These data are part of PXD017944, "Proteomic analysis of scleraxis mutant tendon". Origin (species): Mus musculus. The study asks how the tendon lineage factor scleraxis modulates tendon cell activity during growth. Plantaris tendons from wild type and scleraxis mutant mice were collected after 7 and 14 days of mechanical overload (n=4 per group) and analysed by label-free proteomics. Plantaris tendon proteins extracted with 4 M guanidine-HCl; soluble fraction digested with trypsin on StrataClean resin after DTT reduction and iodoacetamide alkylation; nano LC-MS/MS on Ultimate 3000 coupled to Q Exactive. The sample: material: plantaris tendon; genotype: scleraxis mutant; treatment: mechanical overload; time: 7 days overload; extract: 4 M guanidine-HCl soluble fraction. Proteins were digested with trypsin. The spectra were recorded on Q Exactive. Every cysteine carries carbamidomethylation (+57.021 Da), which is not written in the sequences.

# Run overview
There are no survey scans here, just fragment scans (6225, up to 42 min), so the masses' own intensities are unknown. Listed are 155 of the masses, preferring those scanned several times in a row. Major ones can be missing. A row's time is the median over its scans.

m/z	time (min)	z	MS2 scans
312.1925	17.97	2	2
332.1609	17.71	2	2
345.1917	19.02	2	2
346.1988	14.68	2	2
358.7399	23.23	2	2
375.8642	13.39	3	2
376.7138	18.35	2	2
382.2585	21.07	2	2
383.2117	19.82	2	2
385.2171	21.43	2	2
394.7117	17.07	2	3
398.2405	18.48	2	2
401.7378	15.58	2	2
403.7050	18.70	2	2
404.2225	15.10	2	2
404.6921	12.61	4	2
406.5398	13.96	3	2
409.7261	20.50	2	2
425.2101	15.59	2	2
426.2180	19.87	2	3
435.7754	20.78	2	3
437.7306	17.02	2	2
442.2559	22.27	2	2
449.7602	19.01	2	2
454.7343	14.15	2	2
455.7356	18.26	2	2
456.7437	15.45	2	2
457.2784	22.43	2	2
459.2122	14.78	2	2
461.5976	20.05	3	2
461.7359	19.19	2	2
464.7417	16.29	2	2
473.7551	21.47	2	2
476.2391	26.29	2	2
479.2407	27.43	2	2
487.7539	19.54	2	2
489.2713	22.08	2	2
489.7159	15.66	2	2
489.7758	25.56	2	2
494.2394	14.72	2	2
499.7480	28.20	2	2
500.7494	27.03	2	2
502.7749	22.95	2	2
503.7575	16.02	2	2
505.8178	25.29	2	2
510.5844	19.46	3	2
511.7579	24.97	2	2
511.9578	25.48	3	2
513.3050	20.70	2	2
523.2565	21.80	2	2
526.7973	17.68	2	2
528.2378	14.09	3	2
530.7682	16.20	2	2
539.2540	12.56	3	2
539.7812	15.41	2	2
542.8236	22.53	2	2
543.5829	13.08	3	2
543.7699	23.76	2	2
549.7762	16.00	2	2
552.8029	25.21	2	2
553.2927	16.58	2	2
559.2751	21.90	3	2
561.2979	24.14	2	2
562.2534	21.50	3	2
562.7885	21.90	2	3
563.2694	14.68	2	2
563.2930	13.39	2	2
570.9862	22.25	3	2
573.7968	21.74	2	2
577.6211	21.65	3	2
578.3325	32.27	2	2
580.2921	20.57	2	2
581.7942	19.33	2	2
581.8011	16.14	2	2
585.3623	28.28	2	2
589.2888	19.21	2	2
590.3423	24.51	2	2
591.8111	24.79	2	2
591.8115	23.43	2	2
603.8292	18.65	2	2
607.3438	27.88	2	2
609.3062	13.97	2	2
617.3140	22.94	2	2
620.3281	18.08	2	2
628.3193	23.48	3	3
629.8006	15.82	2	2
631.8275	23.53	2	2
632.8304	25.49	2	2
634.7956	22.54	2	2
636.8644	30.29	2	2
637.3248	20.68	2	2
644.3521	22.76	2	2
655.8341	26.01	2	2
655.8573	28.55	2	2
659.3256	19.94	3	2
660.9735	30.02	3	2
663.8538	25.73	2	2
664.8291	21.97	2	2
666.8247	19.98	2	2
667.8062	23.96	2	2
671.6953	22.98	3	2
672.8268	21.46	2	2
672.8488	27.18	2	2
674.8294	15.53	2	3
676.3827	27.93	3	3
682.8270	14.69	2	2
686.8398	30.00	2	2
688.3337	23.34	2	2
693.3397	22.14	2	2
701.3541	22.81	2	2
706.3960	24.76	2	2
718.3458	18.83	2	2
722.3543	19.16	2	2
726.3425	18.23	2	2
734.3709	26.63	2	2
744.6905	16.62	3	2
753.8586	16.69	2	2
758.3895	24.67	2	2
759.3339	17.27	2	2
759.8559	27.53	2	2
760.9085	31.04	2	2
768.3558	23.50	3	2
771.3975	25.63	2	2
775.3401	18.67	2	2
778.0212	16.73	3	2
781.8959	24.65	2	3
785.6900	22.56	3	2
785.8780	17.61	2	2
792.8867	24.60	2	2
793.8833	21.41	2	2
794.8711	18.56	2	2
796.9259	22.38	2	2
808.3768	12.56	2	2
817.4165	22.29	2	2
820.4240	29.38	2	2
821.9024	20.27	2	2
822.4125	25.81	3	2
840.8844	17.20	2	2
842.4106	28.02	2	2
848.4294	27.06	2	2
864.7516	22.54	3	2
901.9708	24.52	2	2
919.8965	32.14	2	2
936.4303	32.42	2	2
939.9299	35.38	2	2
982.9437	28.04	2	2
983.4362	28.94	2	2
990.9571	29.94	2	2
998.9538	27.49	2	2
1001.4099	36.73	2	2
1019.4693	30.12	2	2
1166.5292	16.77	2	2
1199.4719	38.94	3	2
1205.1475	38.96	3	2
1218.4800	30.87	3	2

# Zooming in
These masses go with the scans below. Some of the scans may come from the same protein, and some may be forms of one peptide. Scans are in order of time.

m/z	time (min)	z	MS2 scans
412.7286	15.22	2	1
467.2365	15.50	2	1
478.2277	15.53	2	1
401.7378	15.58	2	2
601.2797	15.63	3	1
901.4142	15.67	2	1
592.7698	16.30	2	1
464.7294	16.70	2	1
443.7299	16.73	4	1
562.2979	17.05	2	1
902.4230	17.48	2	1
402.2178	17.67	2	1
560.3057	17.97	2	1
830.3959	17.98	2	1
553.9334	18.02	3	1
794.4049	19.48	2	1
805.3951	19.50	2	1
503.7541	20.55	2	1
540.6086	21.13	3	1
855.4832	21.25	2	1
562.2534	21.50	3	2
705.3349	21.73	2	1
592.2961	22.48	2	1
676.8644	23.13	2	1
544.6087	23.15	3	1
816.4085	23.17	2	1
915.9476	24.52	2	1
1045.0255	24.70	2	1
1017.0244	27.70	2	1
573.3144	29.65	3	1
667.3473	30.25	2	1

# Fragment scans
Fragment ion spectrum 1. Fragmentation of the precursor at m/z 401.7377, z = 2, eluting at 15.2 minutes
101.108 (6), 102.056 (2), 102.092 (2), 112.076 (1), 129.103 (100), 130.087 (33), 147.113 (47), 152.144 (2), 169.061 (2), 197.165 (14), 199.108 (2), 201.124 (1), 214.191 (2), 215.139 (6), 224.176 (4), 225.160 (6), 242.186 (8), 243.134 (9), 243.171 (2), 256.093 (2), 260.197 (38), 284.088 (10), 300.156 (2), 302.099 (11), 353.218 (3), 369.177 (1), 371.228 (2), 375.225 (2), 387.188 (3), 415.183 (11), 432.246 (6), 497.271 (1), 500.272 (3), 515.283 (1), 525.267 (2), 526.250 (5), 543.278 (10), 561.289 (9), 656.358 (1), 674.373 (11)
Proposed peptides: {"KLEGDLK": 0.50, "KLEGDIK": 0.50}
I/L variants: identical fragment masses.
Protein: Myosin-4 (Myh4, Q5SX39) (or a close relative)
Peak annotations (best match): 101.108 (a1) | 102.056 (imm E) | 129.103 (y1-H2O) | 130.087 (y1-NH3) | 147.113 (y1) | 214.191 (a2) | 215.139 (LE-CO internal) | 224.176 (b2-H2O) | 225.160 (b2-NH3) | 242.186 (b2) | 243.134 (LE internal) | 243.171 (y2-NH3) | 260.197 (y2) | 284.088 (EGD-H2O internal) | 300.156 (LEG internal) | 302.099 (EGD internal) | 353.218 (b3-H2O) | 371.228 (b3) | 375.225 (y3) | 415.183 (LEGD internal) | 432.246 (y4) | 515.283 (a5) | 525.267 (b5-H2O) | 526.250 (b5-NH3) | 543.278 (b5) | 561.289 (y5) | 656.358 (b6) | 674.373 (y6)

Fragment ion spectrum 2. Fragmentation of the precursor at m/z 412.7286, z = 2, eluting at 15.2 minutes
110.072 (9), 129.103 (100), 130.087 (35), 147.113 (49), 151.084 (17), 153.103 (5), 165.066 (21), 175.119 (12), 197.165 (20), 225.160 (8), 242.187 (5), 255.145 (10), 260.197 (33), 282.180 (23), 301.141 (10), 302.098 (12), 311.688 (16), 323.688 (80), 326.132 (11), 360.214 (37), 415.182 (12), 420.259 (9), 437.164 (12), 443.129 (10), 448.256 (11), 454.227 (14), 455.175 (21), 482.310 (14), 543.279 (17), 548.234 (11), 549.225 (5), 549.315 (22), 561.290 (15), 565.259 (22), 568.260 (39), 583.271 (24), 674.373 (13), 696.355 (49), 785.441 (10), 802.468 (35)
Proposed peptides: {"KLEGDLK plus a sodium ion in place of a proton (+21.982 Da), site not determined": 0.90}
Protein: Myosin-4 (Myh4, Q5SX39) (or a close relative)
Peak annotations: 129.103 (y1-H2O) | 130.087 (y1-NH3) | 147.113 (y1) | 225.160 (b2-NH3) | 242.187 (b2) | 260.197 (y2) | 437.164 (LEGD[Cation:Na] internal) | 454.227 (y4) | 548.234 (b5-NH3) | 565.259 (b5) | 583.271 (y5) | 696.355 (y6)

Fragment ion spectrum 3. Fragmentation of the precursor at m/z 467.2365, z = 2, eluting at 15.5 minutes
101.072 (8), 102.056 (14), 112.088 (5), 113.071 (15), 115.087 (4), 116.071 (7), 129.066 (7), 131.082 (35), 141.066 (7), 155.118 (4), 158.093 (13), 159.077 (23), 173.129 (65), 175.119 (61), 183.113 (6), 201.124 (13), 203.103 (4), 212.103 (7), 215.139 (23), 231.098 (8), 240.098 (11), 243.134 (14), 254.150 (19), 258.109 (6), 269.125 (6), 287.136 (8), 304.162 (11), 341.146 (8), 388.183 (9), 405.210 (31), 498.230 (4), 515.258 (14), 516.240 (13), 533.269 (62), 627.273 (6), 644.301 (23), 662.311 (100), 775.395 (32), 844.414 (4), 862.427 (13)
Proposed peptides: {"ASLEQTER": 0.99}
Protein: Myosin-4 (Myh4, Q5SX39)
Peak annotations: 101.072 (imm Q) | 102.056 (imm E) | 112.088 (imm R-NH3) | 131.082 (a2) | 141.066 (b2-H2O) | 158.093 (y1-NH3) | 159.077 (b2) | 173.129 (SL-CO internal) | 175.119 (y1) | 183.113 (SL-H2O internal) | 201.124 (SL internal) | 203.103 (TE-CO internal) | 215.139 (LE-CO internal) | 231.098 (TE internal) | 240.098 (EQ-H2O internal) | 243.134 (LE internal) | 254.150 (b3-H2O) | 258.109 (EQ internal) | 287.136 (y2-NH3) | 304.162 (y2) | 388.183 (y3-NH3) | 405.210 (y3) | 515.258 (y4-H2O) | 516.240 (y4-NH3) | 533.269 (y4) | 644.301 (y5-H2O) | 662.311 (y5) | 775.395 (y6) | 844.414 (y7-H2O) | 862.427 (y7)

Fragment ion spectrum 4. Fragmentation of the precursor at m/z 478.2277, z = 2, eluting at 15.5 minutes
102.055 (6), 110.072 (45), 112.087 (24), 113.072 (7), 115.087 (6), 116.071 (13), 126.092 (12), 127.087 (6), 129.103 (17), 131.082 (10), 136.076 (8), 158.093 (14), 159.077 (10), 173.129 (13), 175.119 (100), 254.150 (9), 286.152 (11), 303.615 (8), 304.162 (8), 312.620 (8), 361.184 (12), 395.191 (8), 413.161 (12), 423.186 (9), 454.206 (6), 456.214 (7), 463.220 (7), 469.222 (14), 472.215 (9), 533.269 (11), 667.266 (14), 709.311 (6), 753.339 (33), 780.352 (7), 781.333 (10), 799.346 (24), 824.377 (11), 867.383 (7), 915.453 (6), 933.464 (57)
Compared with scan 3, this peptide measures about 21.98 Da heavier. Recurring here: scan 3's b2, y1, y2 and y4.
Proposed peptides: {"ASLEQTER + a sodium ion in place of a proton (+21.982 Da) (site open)": 0.90}
Protein: Myosin-4 (Myh4, Q5SX39)
Peak annotations: 102.055 (imm E) | 112.087 (imm R-NH3) | 131.082 (a2) | 158.093 (y1-NH3) | 159.077 (b2) | 175.119 (y1) | 254.150 (b3-H2O) | 286.152 (y2-H2O) | 304.162 (y2) | 395.191 (a4) | 423.186 (b4) | 469.222 (parent-H2O++) | 533.269 (y4) | 667.266 (y5-NH3) | 753.339 (a7) | 780.352 (y6-NH3) | 781.333 (b7) | 867.383 (y7-NH3)

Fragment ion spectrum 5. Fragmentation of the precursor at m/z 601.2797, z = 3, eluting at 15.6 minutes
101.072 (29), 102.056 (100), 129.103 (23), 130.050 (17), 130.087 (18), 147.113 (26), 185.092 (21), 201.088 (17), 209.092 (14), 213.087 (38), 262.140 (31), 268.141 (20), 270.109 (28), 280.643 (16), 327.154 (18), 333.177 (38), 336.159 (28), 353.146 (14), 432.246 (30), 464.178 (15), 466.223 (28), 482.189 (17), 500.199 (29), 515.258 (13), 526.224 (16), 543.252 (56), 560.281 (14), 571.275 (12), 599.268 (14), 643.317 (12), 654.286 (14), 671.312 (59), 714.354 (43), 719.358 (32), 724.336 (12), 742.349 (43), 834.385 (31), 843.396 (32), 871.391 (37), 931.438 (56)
Proposed peptides: {"QREEQAEPDGTEVADK": 0.99}
Protein: Myosin-4 (Myh4, Q5SX39) (or a close relative)
Peak annotations: 101.072 (a1) | 102.056 (imm E) | 129.103 (y1-H2O) | 130.087 (y1-NH3) | 147.113 (y1) | 185.092 (PD-CO internal) | 201.088 (AE internal) | 213.087 (PD internal) | 262.140 (y2) | 268.141 (b2-NH3) | 270.109 (PDG internal) | 327.154 (b5-H2O++) | 333.177 (y3) | 336.159 (b5++) | 432.246 (y4) | 466.223 (y9++) | 500.199 (PDGTE internal) | 515.258 (a4) | 526.224 (b4-NH3) | 543.252 (b4) | 599.268 (PDGTEV internal) | 643.317 (a5) | 654.286 (b5-NH3) | 671.312 (b5) | 714.354 (a6) | 719.358 (y7) | 724.336 (b6-H2O) | 742.349 (b6) | 834.385 (y8) | 843.396 (a7) | 871.391 (b7) | 931.438 (y9)

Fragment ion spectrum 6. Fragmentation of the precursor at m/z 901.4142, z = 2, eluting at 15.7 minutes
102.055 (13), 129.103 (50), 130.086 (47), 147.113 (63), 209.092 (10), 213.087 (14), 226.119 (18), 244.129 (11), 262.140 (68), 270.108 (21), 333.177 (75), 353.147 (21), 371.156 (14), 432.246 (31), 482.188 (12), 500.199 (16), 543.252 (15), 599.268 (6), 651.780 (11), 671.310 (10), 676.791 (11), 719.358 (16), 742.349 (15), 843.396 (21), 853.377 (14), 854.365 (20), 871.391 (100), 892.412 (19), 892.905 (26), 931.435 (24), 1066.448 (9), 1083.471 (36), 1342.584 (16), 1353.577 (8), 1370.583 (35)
Same neutral mass as scan 5, at another charge and at about the same time. The peaks in common include that scan's b6, b7, y1, y2, y3, y4, y7 and y9.
Proposed peptides: {"QREEQAEPDGTEVADK": 0.99}
Protein: Myosin-4 (Myh4, Q5SX39) (or a close relative)
Peak annotations: 102.055 (imm E) | 129.103 (y1-H2O) | 130.086 (y1-NH3) | 147.113 (y1) | 213.087 (PD internal) | 244.129 (y2-H2O) | 262.140 (y2) | 270.108 (PDG internal) | 333.177 (y3) | 371.156 (PDGT internal) | 432.246 (y4) | 500.199 (PDGTE internal) | 543.252 (b4) | 599.268 (PDGTEV internal) | 671.310 (b5) | 676.791 (b12-H2O++) | 719.358 (y7) | 742.349 (b6) | 843.396 (a7) | 853.377 (b7-H2O) | 854.365 (b7-NH3) | 871.391 (b7) | 892.412 (parent-H2O++) | 892.905 (parent-NH3++) | 931.435 (y9) | 1066.448 (b9-NH3) | 1083.471 (b9) | 1342.584 (a12) | 1370.583 (b12)

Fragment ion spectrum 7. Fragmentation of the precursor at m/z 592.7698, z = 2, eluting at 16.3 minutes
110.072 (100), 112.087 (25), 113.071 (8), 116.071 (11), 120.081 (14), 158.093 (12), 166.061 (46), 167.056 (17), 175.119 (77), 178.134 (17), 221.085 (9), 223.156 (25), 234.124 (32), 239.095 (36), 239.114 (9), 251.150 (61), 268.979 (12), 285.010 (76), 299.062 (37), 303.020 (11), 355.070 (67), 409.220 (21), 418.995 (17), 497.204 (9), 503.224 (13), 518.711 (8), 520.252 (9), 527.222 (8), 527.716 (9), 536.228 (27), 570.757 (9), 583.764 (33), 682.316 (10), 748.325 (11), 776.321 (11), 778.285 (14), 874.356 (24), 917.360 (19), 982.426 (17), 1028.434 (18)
Proposed peptides: {"LHTESGEFSR with a sodium ion in place of a proton (+21.982 Da); the site is not settled": 0.90}
Protein: Myosin-4 (Myh4, Q5SX39)
Peak annotations: 110.072 (imm H) | 112.087 (imm R-NH3) | 120.081 (imm F) | 158.093 (y1-NH3) | 175.119 (y1) | 223.156 (a2) | 239.114 (HT internal) | 251.150 (b2) | 409.220 (y3) | 503.224 (b4) | 520.252 (y4-H2O) | 527.222 (y9-H2O++) | 527.716 (y9-NH3++) | 536.228 (y9++) | 583.764 (parent-H2O++) | 682.316 (y6) | 748.325 (a7) | 776.321 (b7) | 917.360 (y8-NH3)

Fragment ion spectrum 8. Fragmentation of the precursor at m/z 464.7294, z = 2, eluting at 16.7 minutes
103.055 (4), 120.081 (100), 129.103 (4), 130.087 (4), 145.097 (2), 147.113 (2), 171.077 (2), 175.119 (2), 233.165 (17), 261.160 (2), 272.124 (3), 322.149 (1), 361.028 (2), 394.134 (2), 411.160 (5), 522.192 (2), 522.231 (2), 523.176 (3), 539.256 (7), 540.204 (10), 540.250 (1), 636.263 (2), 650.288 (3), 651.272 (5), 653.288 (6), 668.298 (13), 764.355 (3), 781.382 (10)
Proposed peptides: {"FLEQQNK + a sodium ion in place of a proton (+21.982 Da) (site open)": 0.90}
Protein: Vimentin (Vim, P20152) (or a close relative)
Peak annotations: 120.081 (imm F) | 129.103 (y1-H2O) | 130.087 (y1-NH3) | 147.113 (y1) | 233.165 (a2) | 261.160 (b2) | 522.192 (E[Cation:Na]QQN internal) | 522.231 (b4-H2O) | 650.288 (b5-H2O) | 651.272 (b5-NH3) | 668.298 (b5) | 764.355 (y6-NH3) | 781.382 (y6)

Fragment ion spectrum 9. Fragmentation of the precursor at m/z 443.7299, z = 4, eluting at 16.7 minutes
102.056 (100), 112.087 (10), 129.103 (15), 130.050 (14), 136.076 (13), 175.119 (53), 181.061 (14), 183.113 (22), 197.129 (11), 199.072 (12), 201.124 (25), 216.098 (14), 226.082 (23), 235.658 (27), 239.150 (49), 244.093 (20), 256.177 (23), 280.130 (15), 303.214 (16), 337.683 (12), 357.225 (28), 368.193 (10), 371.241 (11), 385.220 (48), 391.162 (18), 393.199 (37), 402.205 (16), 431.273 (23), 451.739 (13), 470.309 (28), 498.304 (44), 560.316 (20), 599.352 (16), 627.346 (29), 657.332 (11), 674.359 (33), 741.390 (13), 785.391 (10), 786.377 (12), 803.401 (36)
Proposed peptides: {"VRELENEVENEQKR": 0.99}
Protein: Myosin-4 (Myh4, Q5SX39)
Peak annotations: 102.056 (imm E) | 112.087 (imm R-NH3) | 175.119 (y1) | 216.098 (EN-CO internal) | 226.082 (EN-H2O internal) | 239.150 (b2-NH3) | 244.093 (EN internal) | 256.177 (b2) | 303.214 (y2) | 337.683 (y5++) | 357.225 (a3) | 368.193 (b3-NH3) | 385.220 (b3) | 393.199 (y6-H2O++) | 402.205 (y6++) | 431.273 (y3) | 451.739 (y7++) | 470.309 (a4) | 498.304 (b4) | 560.316 (y4) | 599.352 (a5) | 627.346 (b5) | 657.332 (y5-NH3) | 674.359 (y5) | 741.390 (b6) | 785.391 (y6-H2O) | 786.377 (y6-NH3) | 803.401 (y6)

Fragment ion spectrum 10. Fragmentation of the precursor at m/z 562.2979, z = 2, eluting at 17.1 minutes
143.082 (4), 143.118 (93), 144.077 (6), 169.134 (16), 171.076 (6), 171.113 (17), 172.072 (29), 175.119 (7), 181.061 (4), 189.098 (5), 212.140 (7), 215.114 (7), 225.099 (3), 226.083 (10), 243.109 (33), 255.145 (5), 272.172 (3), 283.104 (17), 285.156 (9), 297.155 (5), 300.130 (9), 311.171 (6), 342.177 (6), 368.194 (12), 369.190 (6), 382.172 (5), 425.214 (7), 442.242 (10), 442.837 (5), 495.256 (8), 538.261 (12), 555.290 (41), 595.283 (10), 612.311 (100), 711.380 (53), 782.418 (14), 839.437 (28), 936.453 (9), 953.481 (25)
Proposed peptides: {"GINGAVGP[Oxidation]P[Oxidation]GPR": 0.75, "another sequence or form": 0.25}
Protein: Collagen alpha-1(XII) chain (Col12a1, Q60847), if the peptide is right
Peak annotations: 143.082 (GP[Oxidation]-CO internal) | 143.118 (a2) | 144.077 (NG-CO internal) | 171.076 (GP[Oxidation] internal) | 171.113 (b2) | 172.072 (NG internal) | 175.119 (y1) | 243.109 (NGA internal) | 255.145 (y2-NH3) | 272.172 (y2) | 285.156 (b3) | 342.177 (b4) | 425.214 (y4-NH3) | 442.242 (y4) | 495.256 (b6-NH3) | 538.261 (y5-NH3) | 555.290 (y5) | 595.283 (y6-NH3) | 612.311 (y6) | 711.380 (y7) | 782.418 (y8) | 839.437 (y9) | 936.453 (y10-NH3) | 953.481 (y10)

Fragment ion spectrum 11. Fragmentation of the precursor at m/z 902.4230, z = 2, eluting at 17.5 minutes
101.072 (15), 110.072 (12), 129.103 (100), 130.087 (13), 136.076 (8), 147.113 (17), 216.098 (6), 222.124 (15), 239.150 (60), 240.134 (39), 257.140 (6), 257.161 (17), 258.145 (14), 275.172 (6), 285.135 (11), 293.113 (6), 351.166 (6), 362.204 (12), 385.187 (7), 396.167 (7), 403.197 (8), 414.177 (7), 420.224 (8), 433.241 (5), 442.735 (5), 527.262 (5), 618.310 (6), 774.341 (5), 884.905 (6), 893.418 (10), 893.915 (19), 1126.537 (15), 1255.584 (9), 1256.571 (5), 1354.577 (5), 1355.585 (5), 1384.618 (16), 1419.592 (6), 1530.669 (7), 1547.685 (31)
Proposed peptides: {"QKYEETQAELEASQK, carrying a sodium ion in place of a proton (+21.982 Da) at an undetermined site": 0.90}
Protein: Myosin-4 (Myh4, Q5SX39)
Peak annotations: 101.072 (a1) | 129.103 (y1-H2O) | 130.087 (y1-NH3) | 136.076 (imm Y) | 147.113 (y1) | 216.098 (SQ internal) | 239.150 (b2-H2O) | 240.134 (b2-NH3) | 257.161 (b2) | 258.145 (y2-NH3) | 275.172 (y2) | 293.113 (YE internal) | 362.204 (y3) | 403.197 (b3-NH3) | 420.224 (b3) | 433.241 (y4) | 774.341 (y13++) | 893.418 (parent-H2O++) | 893.915 (parent-NH3++) | 1126.537 (y10) | 1255.584 (y11) | 1354.577 (b11-NH3) | 1355.585 (b11-NH3 13C) | 1384.618 (y12) | 1530.669 (y13-NH3) | 1547.685 (y13)

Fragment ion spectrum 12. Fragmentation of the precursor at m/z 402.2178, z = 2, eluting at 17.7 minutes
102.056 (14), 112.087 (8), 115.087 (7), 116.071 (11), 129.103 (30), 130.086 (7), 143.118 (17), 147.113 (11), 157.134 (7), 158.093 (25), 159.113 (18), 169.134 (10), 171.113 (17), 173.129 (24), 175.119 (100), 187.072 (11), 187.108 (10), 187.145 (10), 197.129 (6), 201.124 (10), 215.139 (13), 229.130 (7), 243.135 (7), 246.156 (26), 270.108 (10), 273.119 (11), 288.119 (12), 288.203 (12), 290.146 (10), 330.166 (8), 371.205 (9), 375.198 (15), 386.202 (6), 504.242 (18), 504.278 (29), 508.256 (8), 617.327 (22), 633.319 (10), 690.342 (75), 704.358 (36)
Proposed peptides: {"VSLEEAR": 0.99}
Protein: Nebulin (Neb, A0A571BF58)
Peak annotations: 102.056 (imm E) | 112.087 (imm R-NH3) | 158.093 (y1-NH3) | 159.113 (a2) | 175.119 (y1) | 187.108 (b2) | 229.130 (y2-NH3) | 246.156 (y2) | 330.166 (SLE internal) | 375.198 (y3) | 504.242 (y4) | 617.327 (y5) | 704.358 (y6)

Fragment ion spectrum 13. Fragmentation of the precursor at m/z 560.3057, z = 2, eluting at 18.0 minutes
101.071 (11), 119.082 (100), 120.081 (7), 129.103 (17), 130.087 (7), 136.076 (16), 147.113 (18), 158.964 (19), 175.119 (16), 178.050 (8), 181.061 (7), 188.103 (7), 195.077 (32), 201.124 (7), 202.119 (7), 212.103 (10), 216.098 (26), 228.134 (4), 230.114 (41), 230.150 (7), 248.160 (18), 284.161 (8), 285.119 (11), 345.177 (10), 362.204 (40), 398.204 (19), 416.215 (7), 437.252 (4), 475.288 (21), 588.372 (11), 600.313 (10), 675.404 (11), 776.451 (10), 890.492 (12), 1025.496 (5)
Proposed peptides: {"TQNTSLINTK": 0.99}
Protein: Myosin-4 (Myh4, Q5SX39) (or a close relative)
Peak annotations: 101.071 (imm Q) | 129.103 (y1-H2O) | 130.087 (y1-NH3) | 147.113 (y1) | 202.119 (a2) | 212.103 (b2-H2O) | 230.114 (b2) | 230.150 (y2-H2O) | 248.160 (y2) | 345.177 (y3-NH3) | 362.204 (y3) | 416.215 (NTSL internal) | 475.288 (y4) | 588.372 (y5) | 675.404 (y6) | 776.451 (y7) | 890.492 (y8)

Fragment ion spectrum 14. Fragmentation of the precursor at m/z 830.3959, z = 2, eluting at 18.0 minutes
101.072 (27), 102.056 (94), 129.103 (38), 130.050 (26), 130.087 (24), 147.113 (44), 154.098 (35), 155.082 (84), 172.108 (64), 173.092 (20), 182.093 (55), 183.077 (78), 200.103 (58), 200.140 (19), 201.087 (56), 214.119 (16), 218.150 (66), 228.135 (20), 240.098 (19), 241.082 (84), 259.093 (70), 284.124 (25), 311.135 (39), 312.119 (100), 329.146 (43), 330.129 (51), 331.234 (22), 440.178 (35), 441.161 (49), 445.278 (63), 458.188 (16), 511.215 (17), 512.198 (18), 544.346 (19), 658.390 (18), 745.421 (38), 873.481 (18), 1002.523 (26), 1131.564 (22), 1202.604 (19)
Proposed peptides: {"QAEEAEEQSNVNLAK": 0.99}
Protein: Myosin-4 (Myh4, Q5SX39) (or a close relative)
Peak annotations: 101.072 (a1) | 102.056 (imm E) | 129.103 (y1-H2O) | 130.087 (y1-NH3) | 147.113 (y1) | 172.108 (a2) | 173.092 (AE-CO internal) | 182.093 (b2-H2O) | 183.077 (b2-NH3) | 200.103 (b2) | 200.140 (y2-H2O) | 201.087 (AE internal) | 214.119 (NV internal) | 218.150 (y2) | 228.135 (NL internal) | 241.082 (EE-H2O internal) | 259.093 (EE internal) | 311.135 (b3-H2O) | 312.119 (b3-NH3) | 329.146 (b3) | 330.129 (AEE internal) | 331.234 (y3) | 440.178 (b4-H2O) | 441.161 (b4-NH3) | 445.278 (y4) | 458.188 (b4) | 511.215 (b5-H2O) | 512.198 (b5-NH3) | 544.346 (y5) | 658.390 (y6) | 745.421 (y7) | 873.481 (y8) | 1002.523 (y9) | 1131.564 (y10) | 1202.604 (y11)

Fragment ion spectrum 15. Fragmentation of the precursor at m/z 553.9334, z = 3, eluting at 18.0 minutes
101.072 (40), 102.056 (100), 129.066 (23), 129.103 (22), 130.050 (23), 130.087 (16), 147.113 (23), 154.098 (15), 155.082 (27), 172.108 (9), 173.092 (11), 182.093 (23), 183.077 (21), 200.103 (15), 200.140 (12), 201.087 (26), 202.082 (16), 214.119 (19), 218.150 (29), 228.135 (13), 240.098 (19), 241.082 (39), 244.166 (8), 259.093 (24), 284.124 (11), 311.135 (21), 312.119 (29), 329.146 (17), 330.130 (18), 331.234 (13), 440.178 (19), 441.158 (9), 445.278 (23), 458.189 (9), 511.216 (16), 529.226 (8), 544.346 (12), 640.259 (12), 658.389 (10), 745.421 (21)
The same neutral mass as scan 14, in a different charge state and at about the same time. Shared peaks include that scan's b4, y1, y2, y3, y4, y5, y6 and y7.
Proposed peptides: {"QAEEAEEQSNVNLAK": 0.99}
Protein: Myosin-4 (Myh4, Q5SX39) (or a close relative)
Peak annotations: 101.072 (a1) | 102.056 (imm E) | 129.103 (y1-H2O) | 130.087 (y1-NH3) | 147.113 (y1) | 172.108 (a2) | 173.092 (AE-CO internal) | 182.093 (b2-H2O) | 183.077 (b2-NH3) | 200.103 (b2) | 200.140 (y2-H2O) | 201.087 (AE internal) | 202.082 (SN internal) | 214.119 (NV internal) | 218.150 (y2) | 228.135 (NL internal) | 241.082 (EE-H2O internal) | 259.093 (EE internal) | 311.135 (b3-H2O) | 312.119 (b3-NH3) | 329.146 (b3) | 330.130 (AEE internal) | 331.234 (y3) | 440.178 (b4-H2O) | 441.158 (b4-NH3) | 445.278 (y4) | 458.189 (b4) | 511.216 (b5-H2O) | 529.226 (b5) | 544.346 (y5) | 640.259 (b6-H2O) | 658.389 (y6) | 745.421 (y7)

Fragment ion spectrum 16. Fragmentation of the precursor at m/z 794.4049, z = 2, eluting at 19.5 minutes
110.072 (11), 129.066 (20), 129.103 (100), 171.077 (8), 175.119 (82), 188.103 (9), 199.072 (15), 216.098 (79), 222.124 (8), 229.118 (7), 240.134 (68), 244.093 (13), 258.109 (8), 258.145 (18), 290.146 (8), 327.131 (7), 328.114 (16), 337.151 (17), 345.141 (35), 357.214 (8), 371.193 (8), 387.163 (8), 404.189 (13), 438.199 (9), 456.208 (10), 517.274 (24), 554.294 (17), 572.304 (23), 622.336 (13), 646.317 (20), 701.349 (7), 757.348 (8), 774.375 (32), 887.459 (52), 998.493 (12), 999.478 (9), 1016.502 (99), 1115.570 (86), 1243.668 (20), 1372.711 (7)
Proposed peptides: {"TNEKVELQELNDR": 0.99}
Protein: Vimentin (Vim, P20152) (or a close relative)
Peak annotations: 175.119 (y1) | 188.103 (a2) | 199.072 (b2-NH3) | 216.098 (b2) | 229.118 (VE internal) | 240.134 (EK-H2O internal) | 244.093 (NE internal) | 258.109 (QE internal) | 258.145 (EK internal) | 290.146 (y2) | 327.131 (b3-H2O) | 328.114 (b3-NH3) | 345.141 (b3) | 357.214 (EKV internal) | 371.193 (ELQ internal) | 387.163 (y3-NH3) | 404.189 (y3) | 456.208 (b4-NH3) | 517.274 (y4) | 554.294 (b5-H2O) | 572.304 (b5) | 622.336 (y10++) | 646.317 (y5) | 701.349 (b6) | 757.348 (y6-NH3) | 774.375 (y6) | 887.459 (y7) | 998.493 (y8-H2O) | 999.478 (y8-NH3) | 1016.502 (y8) | 1115.570 (y9) | 1243.668 (y10) | 1372.711 (y11)

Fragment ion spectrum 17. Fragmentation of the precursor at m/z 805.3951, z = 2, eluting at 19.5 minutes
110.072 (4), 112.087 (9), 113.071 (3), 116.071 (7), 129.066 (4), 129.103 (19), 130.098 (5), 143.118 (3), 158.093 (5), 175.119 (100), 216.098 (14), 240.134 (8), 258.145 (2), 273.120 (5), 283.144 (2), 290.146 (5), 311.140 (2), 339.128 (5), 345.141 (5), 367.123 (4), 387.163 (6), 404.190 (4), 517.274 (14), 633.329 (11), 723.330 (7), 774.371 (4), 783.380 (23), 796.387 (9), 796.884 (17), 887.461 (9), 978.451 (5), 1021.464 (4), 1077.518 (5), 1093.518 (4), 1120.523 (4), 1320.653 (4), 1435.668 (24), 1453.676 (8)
Relative to scan 16, this peptide measures about 21.98 Da heavier. The peaks in common include scan 16's b2, b3, y1, y2, y3, y4, y6 and y7. Shifted by that mass, divided by the ion's charge: that scan's b6 to 723.330, y10++ to 633.329.
Proposed peptides: {"TNEKVELQELNDR and a sodium ion in place of a proton (+21.982 Da), position not fixed by the fragments": 0.90}
Protein: Vimentin (Vim, P20152) (or a close relative)
Peak annotations: 112.087 (imm R-NH3) | 158.093 (y1-NH3) | 175.119 (y1) | 216.098 (b2) | 240.134 (EK-H2O internal) | 258.145 (EK internal) | 273.120 (y2-NH3) | 290.146 (y2) | 345.141 (b3) | 387.163 (y3-NH3) | 404.190 (y3) | 517.274 (y4) | 633.329 (y10++) | 723.330 (b6) | 774.371 (y6) | 796.387 (parent-H2O++) | 796.884 (parent-NH3++) | 887.461 (y7) | 1021.464 (y8-NH3) | 1093.518 (b9) | 1120.523 (y9-NH3) | 1320.653 (b11) | 1435.668 (b12)

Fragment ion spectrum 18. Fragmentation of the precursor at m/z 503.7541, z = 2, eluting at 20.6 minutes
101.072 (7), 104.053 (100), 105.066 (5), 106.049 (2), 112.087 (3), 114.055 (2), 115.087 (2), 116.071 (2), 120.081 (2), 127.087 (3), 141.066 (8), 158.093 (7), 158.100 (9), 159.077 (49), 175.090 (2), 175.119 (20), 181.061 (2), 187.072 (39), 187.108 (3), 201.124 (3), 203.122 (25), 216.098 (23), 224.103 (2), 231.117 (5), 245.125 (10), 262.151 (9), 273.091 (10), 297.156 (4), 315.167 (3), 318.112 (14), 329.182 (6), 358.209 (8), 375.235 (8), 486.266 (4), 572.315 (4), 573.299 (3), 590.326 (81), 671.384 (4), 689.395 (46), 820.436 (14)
Proposed peptides: {"DAMVSQLSR": 0.99}
Protein: Myosin-4 (Myh4, Q5SX39)
Peak annotations: 101.072 (imm Q) | 104.053 (imm M) | 112.087 (imm R-NH3) | 158.093 (y1-NH3) | 159.077 (a2) | 175.119 (y1) | 187.072 (b2) | 187.108 (VS internal) | 201.124 (LS internal) | 203.122 (MV-CO internal) | 216.098 (SQ internal) | 231.117 (MV internal) | 245.125 (y2-NH3) | 262.151 (y2) | 297.156 (VSQ-H2O internal) | 315.167 (VSQ internal) | 318.112 (b3) | 329.182 (SQL internal) | 358.209 (y3-NH3) | 375.235 (y3) | 486.266 (y4-NH3) | 572.315 (y5-H2O) | 573.299 (y5-NH3) | 590.326 (y5) | 671.384 (y6-H2O) | 689.395 (y6) | 820.436 (y7)

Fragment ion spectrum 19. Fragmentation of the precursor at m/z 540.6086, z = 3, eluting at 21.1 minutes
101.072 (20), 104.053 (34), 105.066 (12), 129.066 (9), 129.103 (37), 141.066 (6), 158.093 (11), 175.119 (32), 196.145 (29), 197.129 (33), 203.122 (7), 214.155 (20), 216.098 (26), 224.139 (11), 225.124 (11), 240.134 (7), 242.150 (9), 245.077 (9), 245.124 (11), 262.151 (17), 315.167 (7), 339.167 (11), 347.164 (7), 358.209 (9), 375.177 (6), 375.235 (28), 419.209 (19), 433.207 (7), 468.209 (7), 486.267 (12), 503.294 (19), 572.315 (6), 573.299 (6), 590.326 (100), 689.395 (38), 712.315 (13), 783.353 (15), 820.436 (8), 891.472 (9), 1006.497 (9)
Against scan 18, this peptide measures about 613.31 Da heavier. The peaks in common include that scan's y1, y2, y3, y5, y6 and y7.
Proposed peptides: {"QLDEKDAMVSQLSR": 0.99}
Protein: Myosin-4 (Myh4, Q5SX39)
Peak annotations: 101.072 (a1) | 104.053 (imm M) | 158.093 (y1-NH3) | 175.119 (y1) | 214.155 (a2) | 216.098 (SQ internal) | 224.139 (b2-H2O) | 225.124 (b2-NH3) | 242.150 (b2) | 245.077 (DE internal) | 245.124 (y2-NH3) | 262.151 (y2) | 315.167 (KDA internal) | 339.167 (b3-H2O) | 358.209 (y3-NH3) | 375.235 (y3) | 468.209 (b4-H2O) | 486.267 (y4-NH3) | 503.294 (y4) | 572.315 (y5-H2O) | 573.299 (y5-NH3) | 590.326 (y5) | 689.395 (y6) | 712.315 (b6-NH3) | 783.353 (b7-NH3) | 820.436 (y7) | 891.472 (y8) | 1006.497 (y9)

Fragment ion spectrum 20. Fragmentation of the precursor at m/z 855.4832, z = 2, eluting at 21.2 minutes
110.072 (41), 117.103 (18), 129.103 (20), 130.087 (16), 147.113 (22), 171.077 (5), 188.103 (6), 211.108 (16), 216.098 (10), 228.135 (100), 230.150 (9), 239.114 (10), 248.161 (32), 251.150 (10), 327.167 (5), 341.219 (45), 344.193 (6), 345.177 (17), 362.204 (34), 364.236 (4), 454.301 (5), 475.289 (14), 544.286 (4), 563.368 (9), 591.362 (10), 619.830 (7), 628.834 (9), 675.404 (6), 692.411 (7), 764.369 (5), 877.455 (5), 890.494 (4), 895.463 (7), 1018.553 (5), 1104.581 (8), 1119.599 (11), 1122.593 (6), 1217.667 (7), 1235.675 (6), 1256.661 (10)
Compared with scan 13, the neutral mass is about 590.36 Da heavier. Shared peaks include scan 13's y1, y2, y3, y4, y6 and y8.
Proposed peptides: {"VQLLHTQNTSLINTK": 0.99}
Protein: Myosin-4 (Myh4, Q5SX39) (or a close relative)
Peak annotations: 110.072 (imm H) | 129.103 (y1-H2O) | 130.087 (y1-NH3) | 147.113 (y1) | 188.103 (NT-CO internal) | 211.108 (b2-NH3) | 216.098 (NT internal) | 228.135 (b2) | 230.150 (y2-H2O) | 239.114 (HT internal) | 248.161 (y2) | 251.150 (LH internal) | 341.219 (b3) | 344.193 (y3-H2O) | 345.177 (y3-NH3) | 362.204 (y3) | 364.236 (LLH internal) | 454.301 (b4) | 475.289 (y4) | 563.368 (a5) | 591.362 (b5) | 619.830 (y11-H2O++) | 628.834 (y11++) | 675.404 (y6) | 692.411 (b6) | 890.494 (y8) | 1018.553 (y9) | 1104.581 (b10-H2O) | 1119.599 (y10) | 1122.593 (b10) | 1217.667 (b11-H2O) | 1235.675 (b11) | 1256.661 (y11)

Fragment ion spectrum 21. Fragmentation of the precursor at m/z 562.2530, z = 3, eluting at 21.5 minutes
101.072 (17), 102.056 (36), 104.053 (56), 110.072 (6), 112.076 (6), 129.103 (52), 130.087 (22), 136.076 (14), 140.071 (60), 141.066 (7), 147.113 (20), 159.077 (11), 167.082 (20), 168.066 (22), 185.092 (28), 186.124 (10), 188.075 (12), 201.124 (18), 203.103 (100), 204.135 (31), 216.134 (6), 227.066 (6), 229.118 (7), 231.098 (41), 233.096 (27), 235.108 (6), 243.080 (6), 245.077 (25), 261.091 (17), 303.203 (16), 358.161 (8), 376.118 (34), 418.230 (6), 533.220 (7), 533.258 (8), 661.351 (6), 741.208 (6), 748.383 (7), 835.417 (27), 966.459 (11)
Proposed peptides: {"TEMEDLMSSKDDVGK": 0.99}
Protein: Myosin-9 (Myh9, Q8VDD5)
Peak annotations: 102.056 (imm E) | 104.053 (imm M) | 129.103 (y1-H2O) | 130.087 (y1-NH3) | 147.113 (y1) | 186.124 (y2-H2O) | 201.124 (DL-CO internal) | 203.103 (a2) | 204.135 (y2) | 216.134 (SK internal) | 227.066 (ED-H2O internal) | 229.118 (DL internal) | 231.098 (b2) | 233.096 (EM-CO internal) | 243.080 (EM-H2O internal) | 245.077 (ED internal) | 261.091 (EM internal) | 303.203 (y3) | 358.161 (EDL internal) | 376.118 (MED internal) | 418.230 (y4) | 533.258 (y5) | 661.351 (y6) | 748.383 (y7) | 835.417 (y8) | 966.459 (y9)

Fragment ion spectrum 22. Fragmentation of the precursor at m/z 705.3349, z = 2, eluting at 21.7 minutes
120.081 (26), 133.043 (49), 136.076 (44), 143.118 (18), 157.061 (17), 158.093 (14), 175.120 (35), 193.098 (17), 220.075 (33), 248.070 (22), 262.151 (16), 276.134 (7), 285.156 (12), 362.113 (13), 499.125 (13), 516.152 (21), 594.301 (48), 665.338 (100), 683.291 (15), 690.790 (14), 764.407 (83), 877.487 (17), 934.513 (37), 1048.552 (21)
Proposed peptides: {"CSNNGLVAGFQSR": 0.99}
Protein: Dermatopontin (Dpt, Q9QZZ6)
Peak annotations: 120.081 (imm F) | 133.043 (a1) | 158.093 (y1-NH3) | 175.120 (y1) | 220.075 (a2) | 248.070 (b2) | 262.151 (y2) | 276.134 (FQ internal) | 285.156 (NGL internal) | 362.113 (b3) | 516.152 (b5-NH3) | 594.301 (y5) | 665.338 (y6) | 764.407 (y7) | 877.487 (y8) | 934.513 (y9) | 1048.552 (y10)

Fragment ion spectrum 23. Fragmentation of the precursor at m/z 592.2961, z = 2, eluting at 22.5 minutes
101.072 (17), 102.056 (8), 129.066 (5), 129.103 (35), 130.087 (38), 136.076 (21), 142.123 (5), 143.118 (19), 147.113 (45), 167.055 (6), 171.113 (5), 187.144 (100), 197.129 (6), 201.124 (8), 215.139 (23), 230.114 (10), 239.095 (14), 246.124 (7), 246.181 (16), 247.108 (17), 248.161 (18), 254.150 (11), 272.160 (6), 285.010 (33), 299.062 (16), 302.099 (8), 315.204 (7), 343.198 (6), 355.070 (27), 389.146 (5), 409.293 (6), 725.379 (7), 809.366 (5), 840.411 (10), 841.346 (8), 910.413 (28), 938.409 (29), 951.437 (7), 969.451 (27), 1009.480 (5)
Proposed peptides: {"TLEDQLSEVK with a sodium ion in place of a proton (+21.982 Da); the site is not settled": 0.90}
Protein: Myosin-4 (Myh4, Q5SX39)
Peak annotations: 101.072 (imm Q) | 102.056 (imm E) | 129.103 (y1-H2O) | 130.087 (y1-NH3) | 147.113 (y1) | 187.144 (a2) | 197.129 (b2-H2O) | 201.124 (LS internal) | 215.139 (b2) | 246.181 (y2) | 725.379 (y6) | 840.411 (y7) | 910.413 (a8) | 938.409 (b8) | 951.437 (y8-H2O) | 969.451 (y8)

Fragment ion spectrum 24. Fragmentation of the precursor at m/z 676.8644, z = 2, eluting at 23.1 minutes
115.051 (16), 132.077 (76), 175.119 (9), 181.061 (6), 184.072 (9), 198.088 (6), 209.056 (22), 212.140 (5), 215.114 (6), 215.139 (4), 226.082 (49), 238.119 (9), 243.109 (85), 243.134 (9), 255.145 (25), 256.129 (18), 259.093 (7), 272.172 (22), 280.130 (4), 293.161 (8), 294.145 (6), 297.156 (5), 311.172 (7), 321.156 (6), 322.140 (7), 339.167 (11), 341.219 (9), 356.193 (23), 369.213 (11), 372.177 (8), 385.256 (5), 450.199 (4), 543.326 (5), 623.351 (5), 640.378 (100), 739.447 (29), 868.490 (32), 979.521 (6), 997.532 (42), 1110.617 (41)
Proposed peptides: {"NQLEEVPSALPR": 0.99}
Protein: Prolargin (Prelp, Q9JK53)
Peak annotations: 175.119 (y1) | 215.114 (a2) | 215.139 (LE-CO internal) | 226.082 (b2-NH3) | 238.119 (PSA-H2O internal) | 243.109 (b2) | 243.134 (LE internal) | 255.145 (y2-NH3) | 256.129 (PSA internal) | 259.093 (EE internal) | 272.172 (y2) | 339.167 (b3-NH3) | 356.193 (b3) | 369.213 (PSAL internal) | 372.177 (LEE internal) | 385.256 (y3) | 543.326 (y5) | 623.351 (y6-NH3) | 640.378 (y6) | 739.447 (y7) | 868.490 (y8) | 979.521 (y9-H2O) | 997.532 (y9) | 1110.617 (y10)

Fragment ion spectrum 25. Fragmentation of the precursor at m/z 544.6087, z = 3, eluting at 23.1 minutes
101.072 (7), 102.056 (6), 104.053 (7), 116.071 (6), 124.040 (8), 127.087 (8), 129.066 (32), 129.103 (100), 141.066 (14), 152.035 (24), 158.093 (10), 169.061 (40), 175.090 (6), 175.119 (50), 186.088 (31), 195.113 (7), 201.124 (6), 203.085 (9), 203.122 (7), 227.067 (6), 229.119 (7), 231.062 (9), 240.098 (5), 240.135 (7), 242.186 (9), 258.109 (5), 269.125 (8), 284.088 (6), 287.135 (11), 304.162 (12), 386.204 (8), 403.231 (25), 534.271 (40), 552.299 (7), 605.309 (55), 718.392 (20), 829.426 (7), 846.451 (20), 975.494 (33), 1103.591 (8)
Proposed peptides: {"GQDDLKEQLAMVER": 0.99}
Protein: Myosin-4 (Myh4, Q5SX39)
Peak annotations: 101.072 (imm Q) | 102.056 (imm E) | 104.053 (imm M) | 158.093 (a2) | 169.061 (b2-NH3) | 175.090 (AM-CO internal) | 175.119 (y1) | 186.088 (b2) | 201.124 (DL-CO internal) | 203.085 (AM internal) | 229.119 (DL internal) | 231.062 (DD internal) | 240.098 (EQ-H2O internal) | 242.186 (LK internal) | 258.109 (EQ internal) | 284.088 (b3-NH3) | 287.135 (y2-NH3) | 304.162 (y2) | 386.204 (y3-NH3) | 403.231 (y3) | 534.271 (y4) | 552.299 (y9++) | 605.309 (y5) | 718.392 (y6) | 829.426 (y7-NH3) | 846.451 (y7) | 975.494 (y8) | 1103.591 (y9)

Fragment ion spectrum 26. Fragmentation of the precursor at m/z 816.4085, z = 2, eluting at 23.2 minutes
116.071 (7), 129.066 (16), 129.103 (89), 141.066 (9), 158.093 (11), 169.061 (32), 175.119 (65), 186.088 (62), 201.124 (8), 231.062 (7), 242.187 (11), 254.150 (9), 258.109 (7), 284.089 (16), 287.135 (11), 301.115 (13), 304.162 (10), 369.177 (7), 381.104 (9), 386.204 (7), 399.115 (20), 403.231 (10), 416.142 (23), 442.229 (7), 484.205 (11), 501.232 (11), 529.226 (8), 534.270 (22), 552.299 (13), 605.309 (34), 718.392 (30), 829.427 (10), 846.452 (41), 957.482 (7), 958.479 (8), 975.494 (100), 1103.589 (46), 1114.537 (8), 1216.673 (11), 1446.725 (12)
The same neutral mass as scan 25, at another charge and at about the same time. Recurring here: scan 25's y3, y4, y5, y6, y7, y8, y9 and y9++.
Proposed peptides: {"GQDDLKEQLAMVER": 0.99}
Protein: Myosin-4 (Myh4, Q5SX39)
Peak annotations: 158.093 (a2) | 169.061 (b2-NH3) | 175.119 (y1) | 186.088 (b2) | 231.062 (DD internal) | 242.187 (LK internal) | 258.109 (EQ internal) | 284.089 (b3-NH3) | 287.135 (y2-NH3) | 301.115 (b3) | 304.162 (y2) | 386.204 (y3-NH3) | 399.115 (b4-NH3) | 403.231 (y3) | 416.142 (b4) | 442.229 (EQLA internal) | 501.232 (a5) | 529.226 (b5) | 534.270 (y4) | 552.299 (y9++) | 605.309 (y5) | 718.392 (y6) | 829.427 (y7-NH3) | 846.452 (y7) | 957.482 (y8-H2O) | 975.494 (y8) | 1103.589 (y9) | 1216.673 (y10) | 1446.725 (y12)

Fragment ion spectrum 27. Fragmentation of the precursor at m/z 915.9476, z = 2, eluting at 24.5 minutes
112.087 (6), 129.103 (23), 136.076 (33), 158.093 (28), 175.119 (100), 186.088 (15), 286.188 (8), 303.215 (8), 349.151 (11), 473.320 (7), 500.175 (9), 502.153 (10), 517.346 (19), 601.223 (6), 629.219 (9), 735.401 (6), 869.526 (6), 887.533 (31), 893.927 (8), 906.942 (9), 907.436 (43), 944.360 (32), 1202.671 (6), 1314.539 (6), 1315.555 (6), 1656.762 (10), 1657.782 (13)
Proposed peptides: {"NAYEESLDQLETLKR with a sodium ion in place of a proton (+21.982 Da); the site is not settled": 0.90}
Protein: Myosin-4 (Myh4, Q5SX39) (or a close relative)
Peak annotations: 112.087 (imm R-NH3) | 136.076 (imm Y) | 158.093 (a2) | 175.119 (y1) | 186.088 (b2) | 286.188 (y2-NH3) | 303.215 (y2) | 349.151 (b3) | 500.175 (b4) | 517.346 (y4) | 601.223 (a5) | 629.219 (b5) | 869.526 (y7-H2O) | 887.533 (y7) | 906.942 (parent-H2O++) | 907.436 (parent-NH3++) | 944.360 (b8) | 1202.671 (y10) | 1314.539 (b11) | 1656.762 (b14)

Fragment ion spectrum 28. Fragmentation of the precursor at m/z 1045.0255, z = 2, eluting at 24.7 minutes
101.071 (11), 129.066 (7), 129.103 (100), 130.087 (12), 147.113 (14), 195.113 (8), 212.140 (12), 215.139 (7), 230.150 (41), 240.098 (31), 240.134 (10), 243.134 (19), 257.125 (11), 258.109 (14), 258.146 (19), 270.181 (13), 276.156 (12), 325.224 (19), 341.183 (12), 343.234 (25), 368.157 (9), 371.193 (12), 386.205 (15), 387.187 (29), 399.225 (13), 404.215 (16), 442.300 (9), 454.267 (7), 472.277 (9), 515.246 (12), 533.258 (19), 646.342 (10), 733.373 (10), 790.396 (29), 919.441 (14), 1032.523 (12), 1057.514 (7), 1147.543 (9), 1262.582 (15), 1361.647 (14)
Proposed peptides: {"TKLEQQVDDLEGSLEQEK": 0.99}
Protein: Myosin-4 (Myh4, Q5SX39) (or a close relative)
Peak annotations: 101.071 (imm Q) | 129.103 (y1-H2O) | 130.087 (y1-NH3) | 147.113 (y1) | 212.140 (b2-H2O) | 215.139 (LE-CO internal) | 230.150 (b2) | 240.098 (EQ-H2O internal) | 243.134 (LE internal) | 257.125 (QQ internal) | 258.109 (EQ internal) | 258.146 (y2-H2O) | 276.156 (y2) | 325.224 (b3-H2O) | 343.234 (b3) | 371.193 (LEQ internal) | 386.205 (y3-H2O) | 387.187 (y3-NH3) | 404.215 (y3) | 454.267 (b4-H2O) | 472.277 (b4) | 515.246 (y4-H2O) | 533.258 (y4) | 646.342 (y5) | 733.373 (y6) | 790.396 (y7) | 919.441 (y8) | 1032.523 (y9) | 1057.514 (b9) | 1147.543 (y10) | 1262.582 (y11) | 1361.647 (y12)

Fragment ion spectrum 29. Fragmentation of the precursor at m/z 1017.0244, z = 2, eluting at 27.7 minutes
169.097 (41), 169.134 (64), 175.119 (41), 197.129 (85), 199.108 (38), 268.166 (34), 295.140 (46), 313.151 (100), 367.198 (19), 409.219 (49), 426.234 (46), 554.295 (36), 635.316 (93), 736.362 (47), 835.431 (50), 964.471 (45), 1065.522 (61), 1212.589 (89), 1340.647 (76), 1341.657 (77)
Proposed peptides: {"VPAPTNLQFTEVTPESFR": 0.99}
Protein: Collagen alpha-1(XII) chain (Col12a1, Q60847)
Peak annotations: 169.097 (PA internal) | 169.134 (a2) | 175.119 (y1) | 197.129 (b2) | 199.108 (PT internal) | 268.166 (b3) | 295.140 (PTN-H2O internal) | 313.151 (PTN internal) | 367.198 (PAPT internal) | 409.219 (y3) | 426.234 (PTNL internal) | 554.295 (PTNLQ internal) | 635.316 (y5) | 736.362 (y6) | 835.431 (y7) | 964.471 (y8) | 1065.522 (y9) | 1212.589 (y10) | 1340.647 (y11) | 1341.657 (y11 13C)

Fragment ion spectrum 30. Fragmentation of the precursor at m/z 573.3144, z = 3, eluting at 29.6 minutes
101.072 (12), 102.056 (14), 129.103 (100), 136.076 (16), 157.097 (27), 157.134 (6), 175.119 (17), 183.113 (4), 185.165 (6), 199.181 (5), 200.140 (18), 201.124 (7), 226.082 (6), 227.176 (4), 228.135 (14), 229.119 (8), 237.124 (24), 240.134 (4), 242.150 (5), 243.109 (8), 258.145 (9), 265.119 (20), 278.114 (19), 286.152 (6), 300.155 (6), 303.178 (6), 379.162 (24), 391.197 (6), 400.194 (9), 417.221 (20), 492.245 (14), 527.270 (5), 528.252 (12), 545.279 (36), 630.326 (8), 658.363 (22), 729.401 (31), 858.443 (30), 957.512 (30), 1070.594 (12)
Proposed peptides: {"GVTYNIIVEALQNQR": 0.99}
Protein: Fibronectin (Fn1, P11276)
Peak annotations: 101.072 (imm Q) | 102.056 (imm E) | 129.103 (a2) | 136.076 (imm Y) | 157.097 (b2) | 175.119 (y1) | 183.113 (VT-H2O internal) | 199.181 (II-CO internal) | 200.140 (NI-CO internal) | 201.124 (VT internal) | 227.176 (II internal) | 228.135 (NI internal) | 229.119 (VE internal) | 237.124 (TY-CO internal) | 240.134 (b3-H2O) | 242.150 (LQ internal) | 243.109 (QN internal) | 258.145 (b3) | 265.119 (TY internal) | 278.114 (YN internal) | 286.152 (y2-NH3) | 300.155 (VEA internal) | 303.178 (y2) | 379.162 (TYN internal) | 391.197 (YNI internal) | 400.194 (y3-NH3) | 417.221 (y3) | 492.245 (TYNI internal) | 527.270 (y4-H2O) | 528.252 (y4-NH3) | 545.279 (y4) | 630.326 (b6-H2O) | 658.363 (y5) | 729.401 (y6) | 858.443 (y7) | 957.512 (y8) | 1070.594 (y9)

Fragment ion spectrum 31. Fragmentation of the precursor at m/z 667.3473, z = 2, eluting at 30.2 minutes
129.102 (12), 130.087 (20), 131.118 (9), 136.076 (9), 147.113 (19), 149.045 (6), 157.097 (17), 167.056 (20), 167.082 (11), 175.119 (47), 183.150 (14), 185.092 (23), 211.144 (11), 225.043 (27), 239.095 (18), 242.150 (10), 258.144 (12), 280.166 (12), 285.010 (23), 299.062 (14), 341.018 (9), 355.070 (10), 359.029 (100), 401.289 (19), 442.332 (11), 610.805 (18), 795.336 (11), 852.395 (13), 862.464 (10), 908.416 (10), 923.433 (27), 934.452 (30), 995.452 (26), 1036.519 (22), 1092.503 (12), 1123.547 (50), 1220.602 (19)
Proposed peptides: {"LPSLAFLYMEK + a sodium ion in place of a proton (+21.982 Da) (site open)": 0.90}
Protein: Prolargin (Prelp, Q9JK53)
Peak annotations: 129.102 (y1-H2O) | 130.087 (y1-NH3) | 136.076 (imm Y) | 147.113 (y1) | 183.150 (a2) | 211.144 (b2) | 280.166 (b3-H2O) | 610.805 (y10++) | 852.395 (y6) | 923.433 (y7) | 1036.519 (y8) | 1123.547 (y9) | 1220.602 (y10)

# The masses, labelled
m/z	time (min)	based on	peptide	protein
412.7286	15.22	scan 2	KLEGDLK and a sodium ion in place of a proton (+21.982 Da), position not fixed by the fragments	Myh4 (or a close relative)
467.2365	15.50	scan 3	ASLEQTER	Myh4
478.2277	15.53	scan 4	ASLEQTER plus a sodium ion in place of a proton (+21.982 Da), site not determined	Myh4
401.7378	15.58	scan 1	KLEGDLK (I or L uncertain)	Myh4 (or a close relative)
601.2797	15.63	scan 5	QREEQAEPDGTEVADK	Myh4 (or a close relative)
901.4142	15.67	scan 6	QREEQAEPDGTEVADK	Myh4 (or a close relative)
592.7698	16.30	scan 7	LHTESGEFSR and a sodium ion in place of a proton (+21.982 Da), position not fixed by the fragments	Myh4
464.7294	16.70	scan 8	FLEQQNK and a sodium ion in place of a proton (+21.982 Da), position not fixed by the fragments	Vim (or a close relative)
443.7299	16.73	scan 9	VRELENEVENEQKR	Myh4
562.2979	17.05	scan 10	GINGAVGP[Oxidation]P[Oxidation]GPR (uncertain)	Col12a1, if the peptide is right
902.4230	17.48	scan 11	QKYEETQAELEASQK, carrying a sodium ion in place of a proton (+21.982 Da) at an undetermined site	Myh4
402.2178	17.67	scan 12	VSLEEAR	Neb
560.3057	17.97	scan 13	TQNTSLINTK	Myh4 (or a close relative)
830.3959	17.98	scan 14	QAEEAEEQSNVNLAK	Myh4 (or a close relative)
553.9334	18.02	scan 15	QAEEAEEQSNVNLAK	Myh4 (or a close relative)
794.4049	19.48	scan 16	TNEKVELQELNDR	Vim (or a close relative)
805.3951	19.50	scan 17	TNEKVELQELNDR and a sodium ion in place of a proton (+21.982 Da), position not fixed by the fragments	Vim (or a close relative)
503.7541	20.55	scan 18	DAMVSQLSR	Myh4
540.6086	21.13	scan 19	QLDEKDAMVSQLSR	Myh4
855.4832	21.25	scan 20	VQLLHTQNTSLINTK	Myh4 (or a close relative)
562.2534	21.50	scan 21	TEMEDLMSSKDDVGK	Myh9
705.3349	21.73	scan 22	CSNNGLVAGFQSR	Dpt
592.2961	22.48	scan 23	TLEDQLSEVK with a sodium ion in place of a proton (+21.982 Da) (unlocalised)	Myh4
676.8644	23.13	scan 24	NQLEEVPSALPR	Prelp
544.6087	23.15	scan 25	GQDDLKEQLAMVER	Myh4
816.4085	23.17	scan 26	GQDDLKEQLAMVER	Myh4
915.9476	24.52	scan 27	NAYEESLDQLETLKR + a sodium ion in place of a proton (+21.982 Da) (site open)	Myh4 (or a close relative)
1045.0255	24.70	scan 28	TKLEQQVDDLEGSLEQEK	Myh4 (or a close relative)
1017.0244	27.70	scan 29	VPAPTNLQFTEVTPESFR	Col12a1
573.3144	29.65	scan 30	GVTYNIIVEALQNQR	Fn1
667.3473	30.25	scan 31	LPSLAFLYMEK plus a sodium ion in place of a proton (+21.982 Da), site not determined	Prelp

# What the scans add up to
- Scans 1, 2, 3, 4, 5, 6, 7, 9, 11, 13, 14, 15, 18, 19, 20, 23, 25, 26, 27 and 28: 15 peptides of Myosin-4 (Myh4, Q5SX39). These scans cover residues 371-386, 1029-1046, 1058-1064, 1255-1264, 1284-1307, 1462-1476, 1490-1504, 1667-1680, 1694-1701, 1717-1731, 1823-1836 and 1885-1899 of its 1939 residues. 7 of the peptides could also come from a close relative.
- Scans 8, 16 and 17: 2 peptides of Vimentin (Vim, P20152). These scans cover residues 101-113 and 123-129 of its 466 residues. Each could also come from a close relative.
- Scans 24 and 31: 2 peptides of Prolargin (Prelp, Q9JK53). These scans cover residues 145-167 of its 378 residues.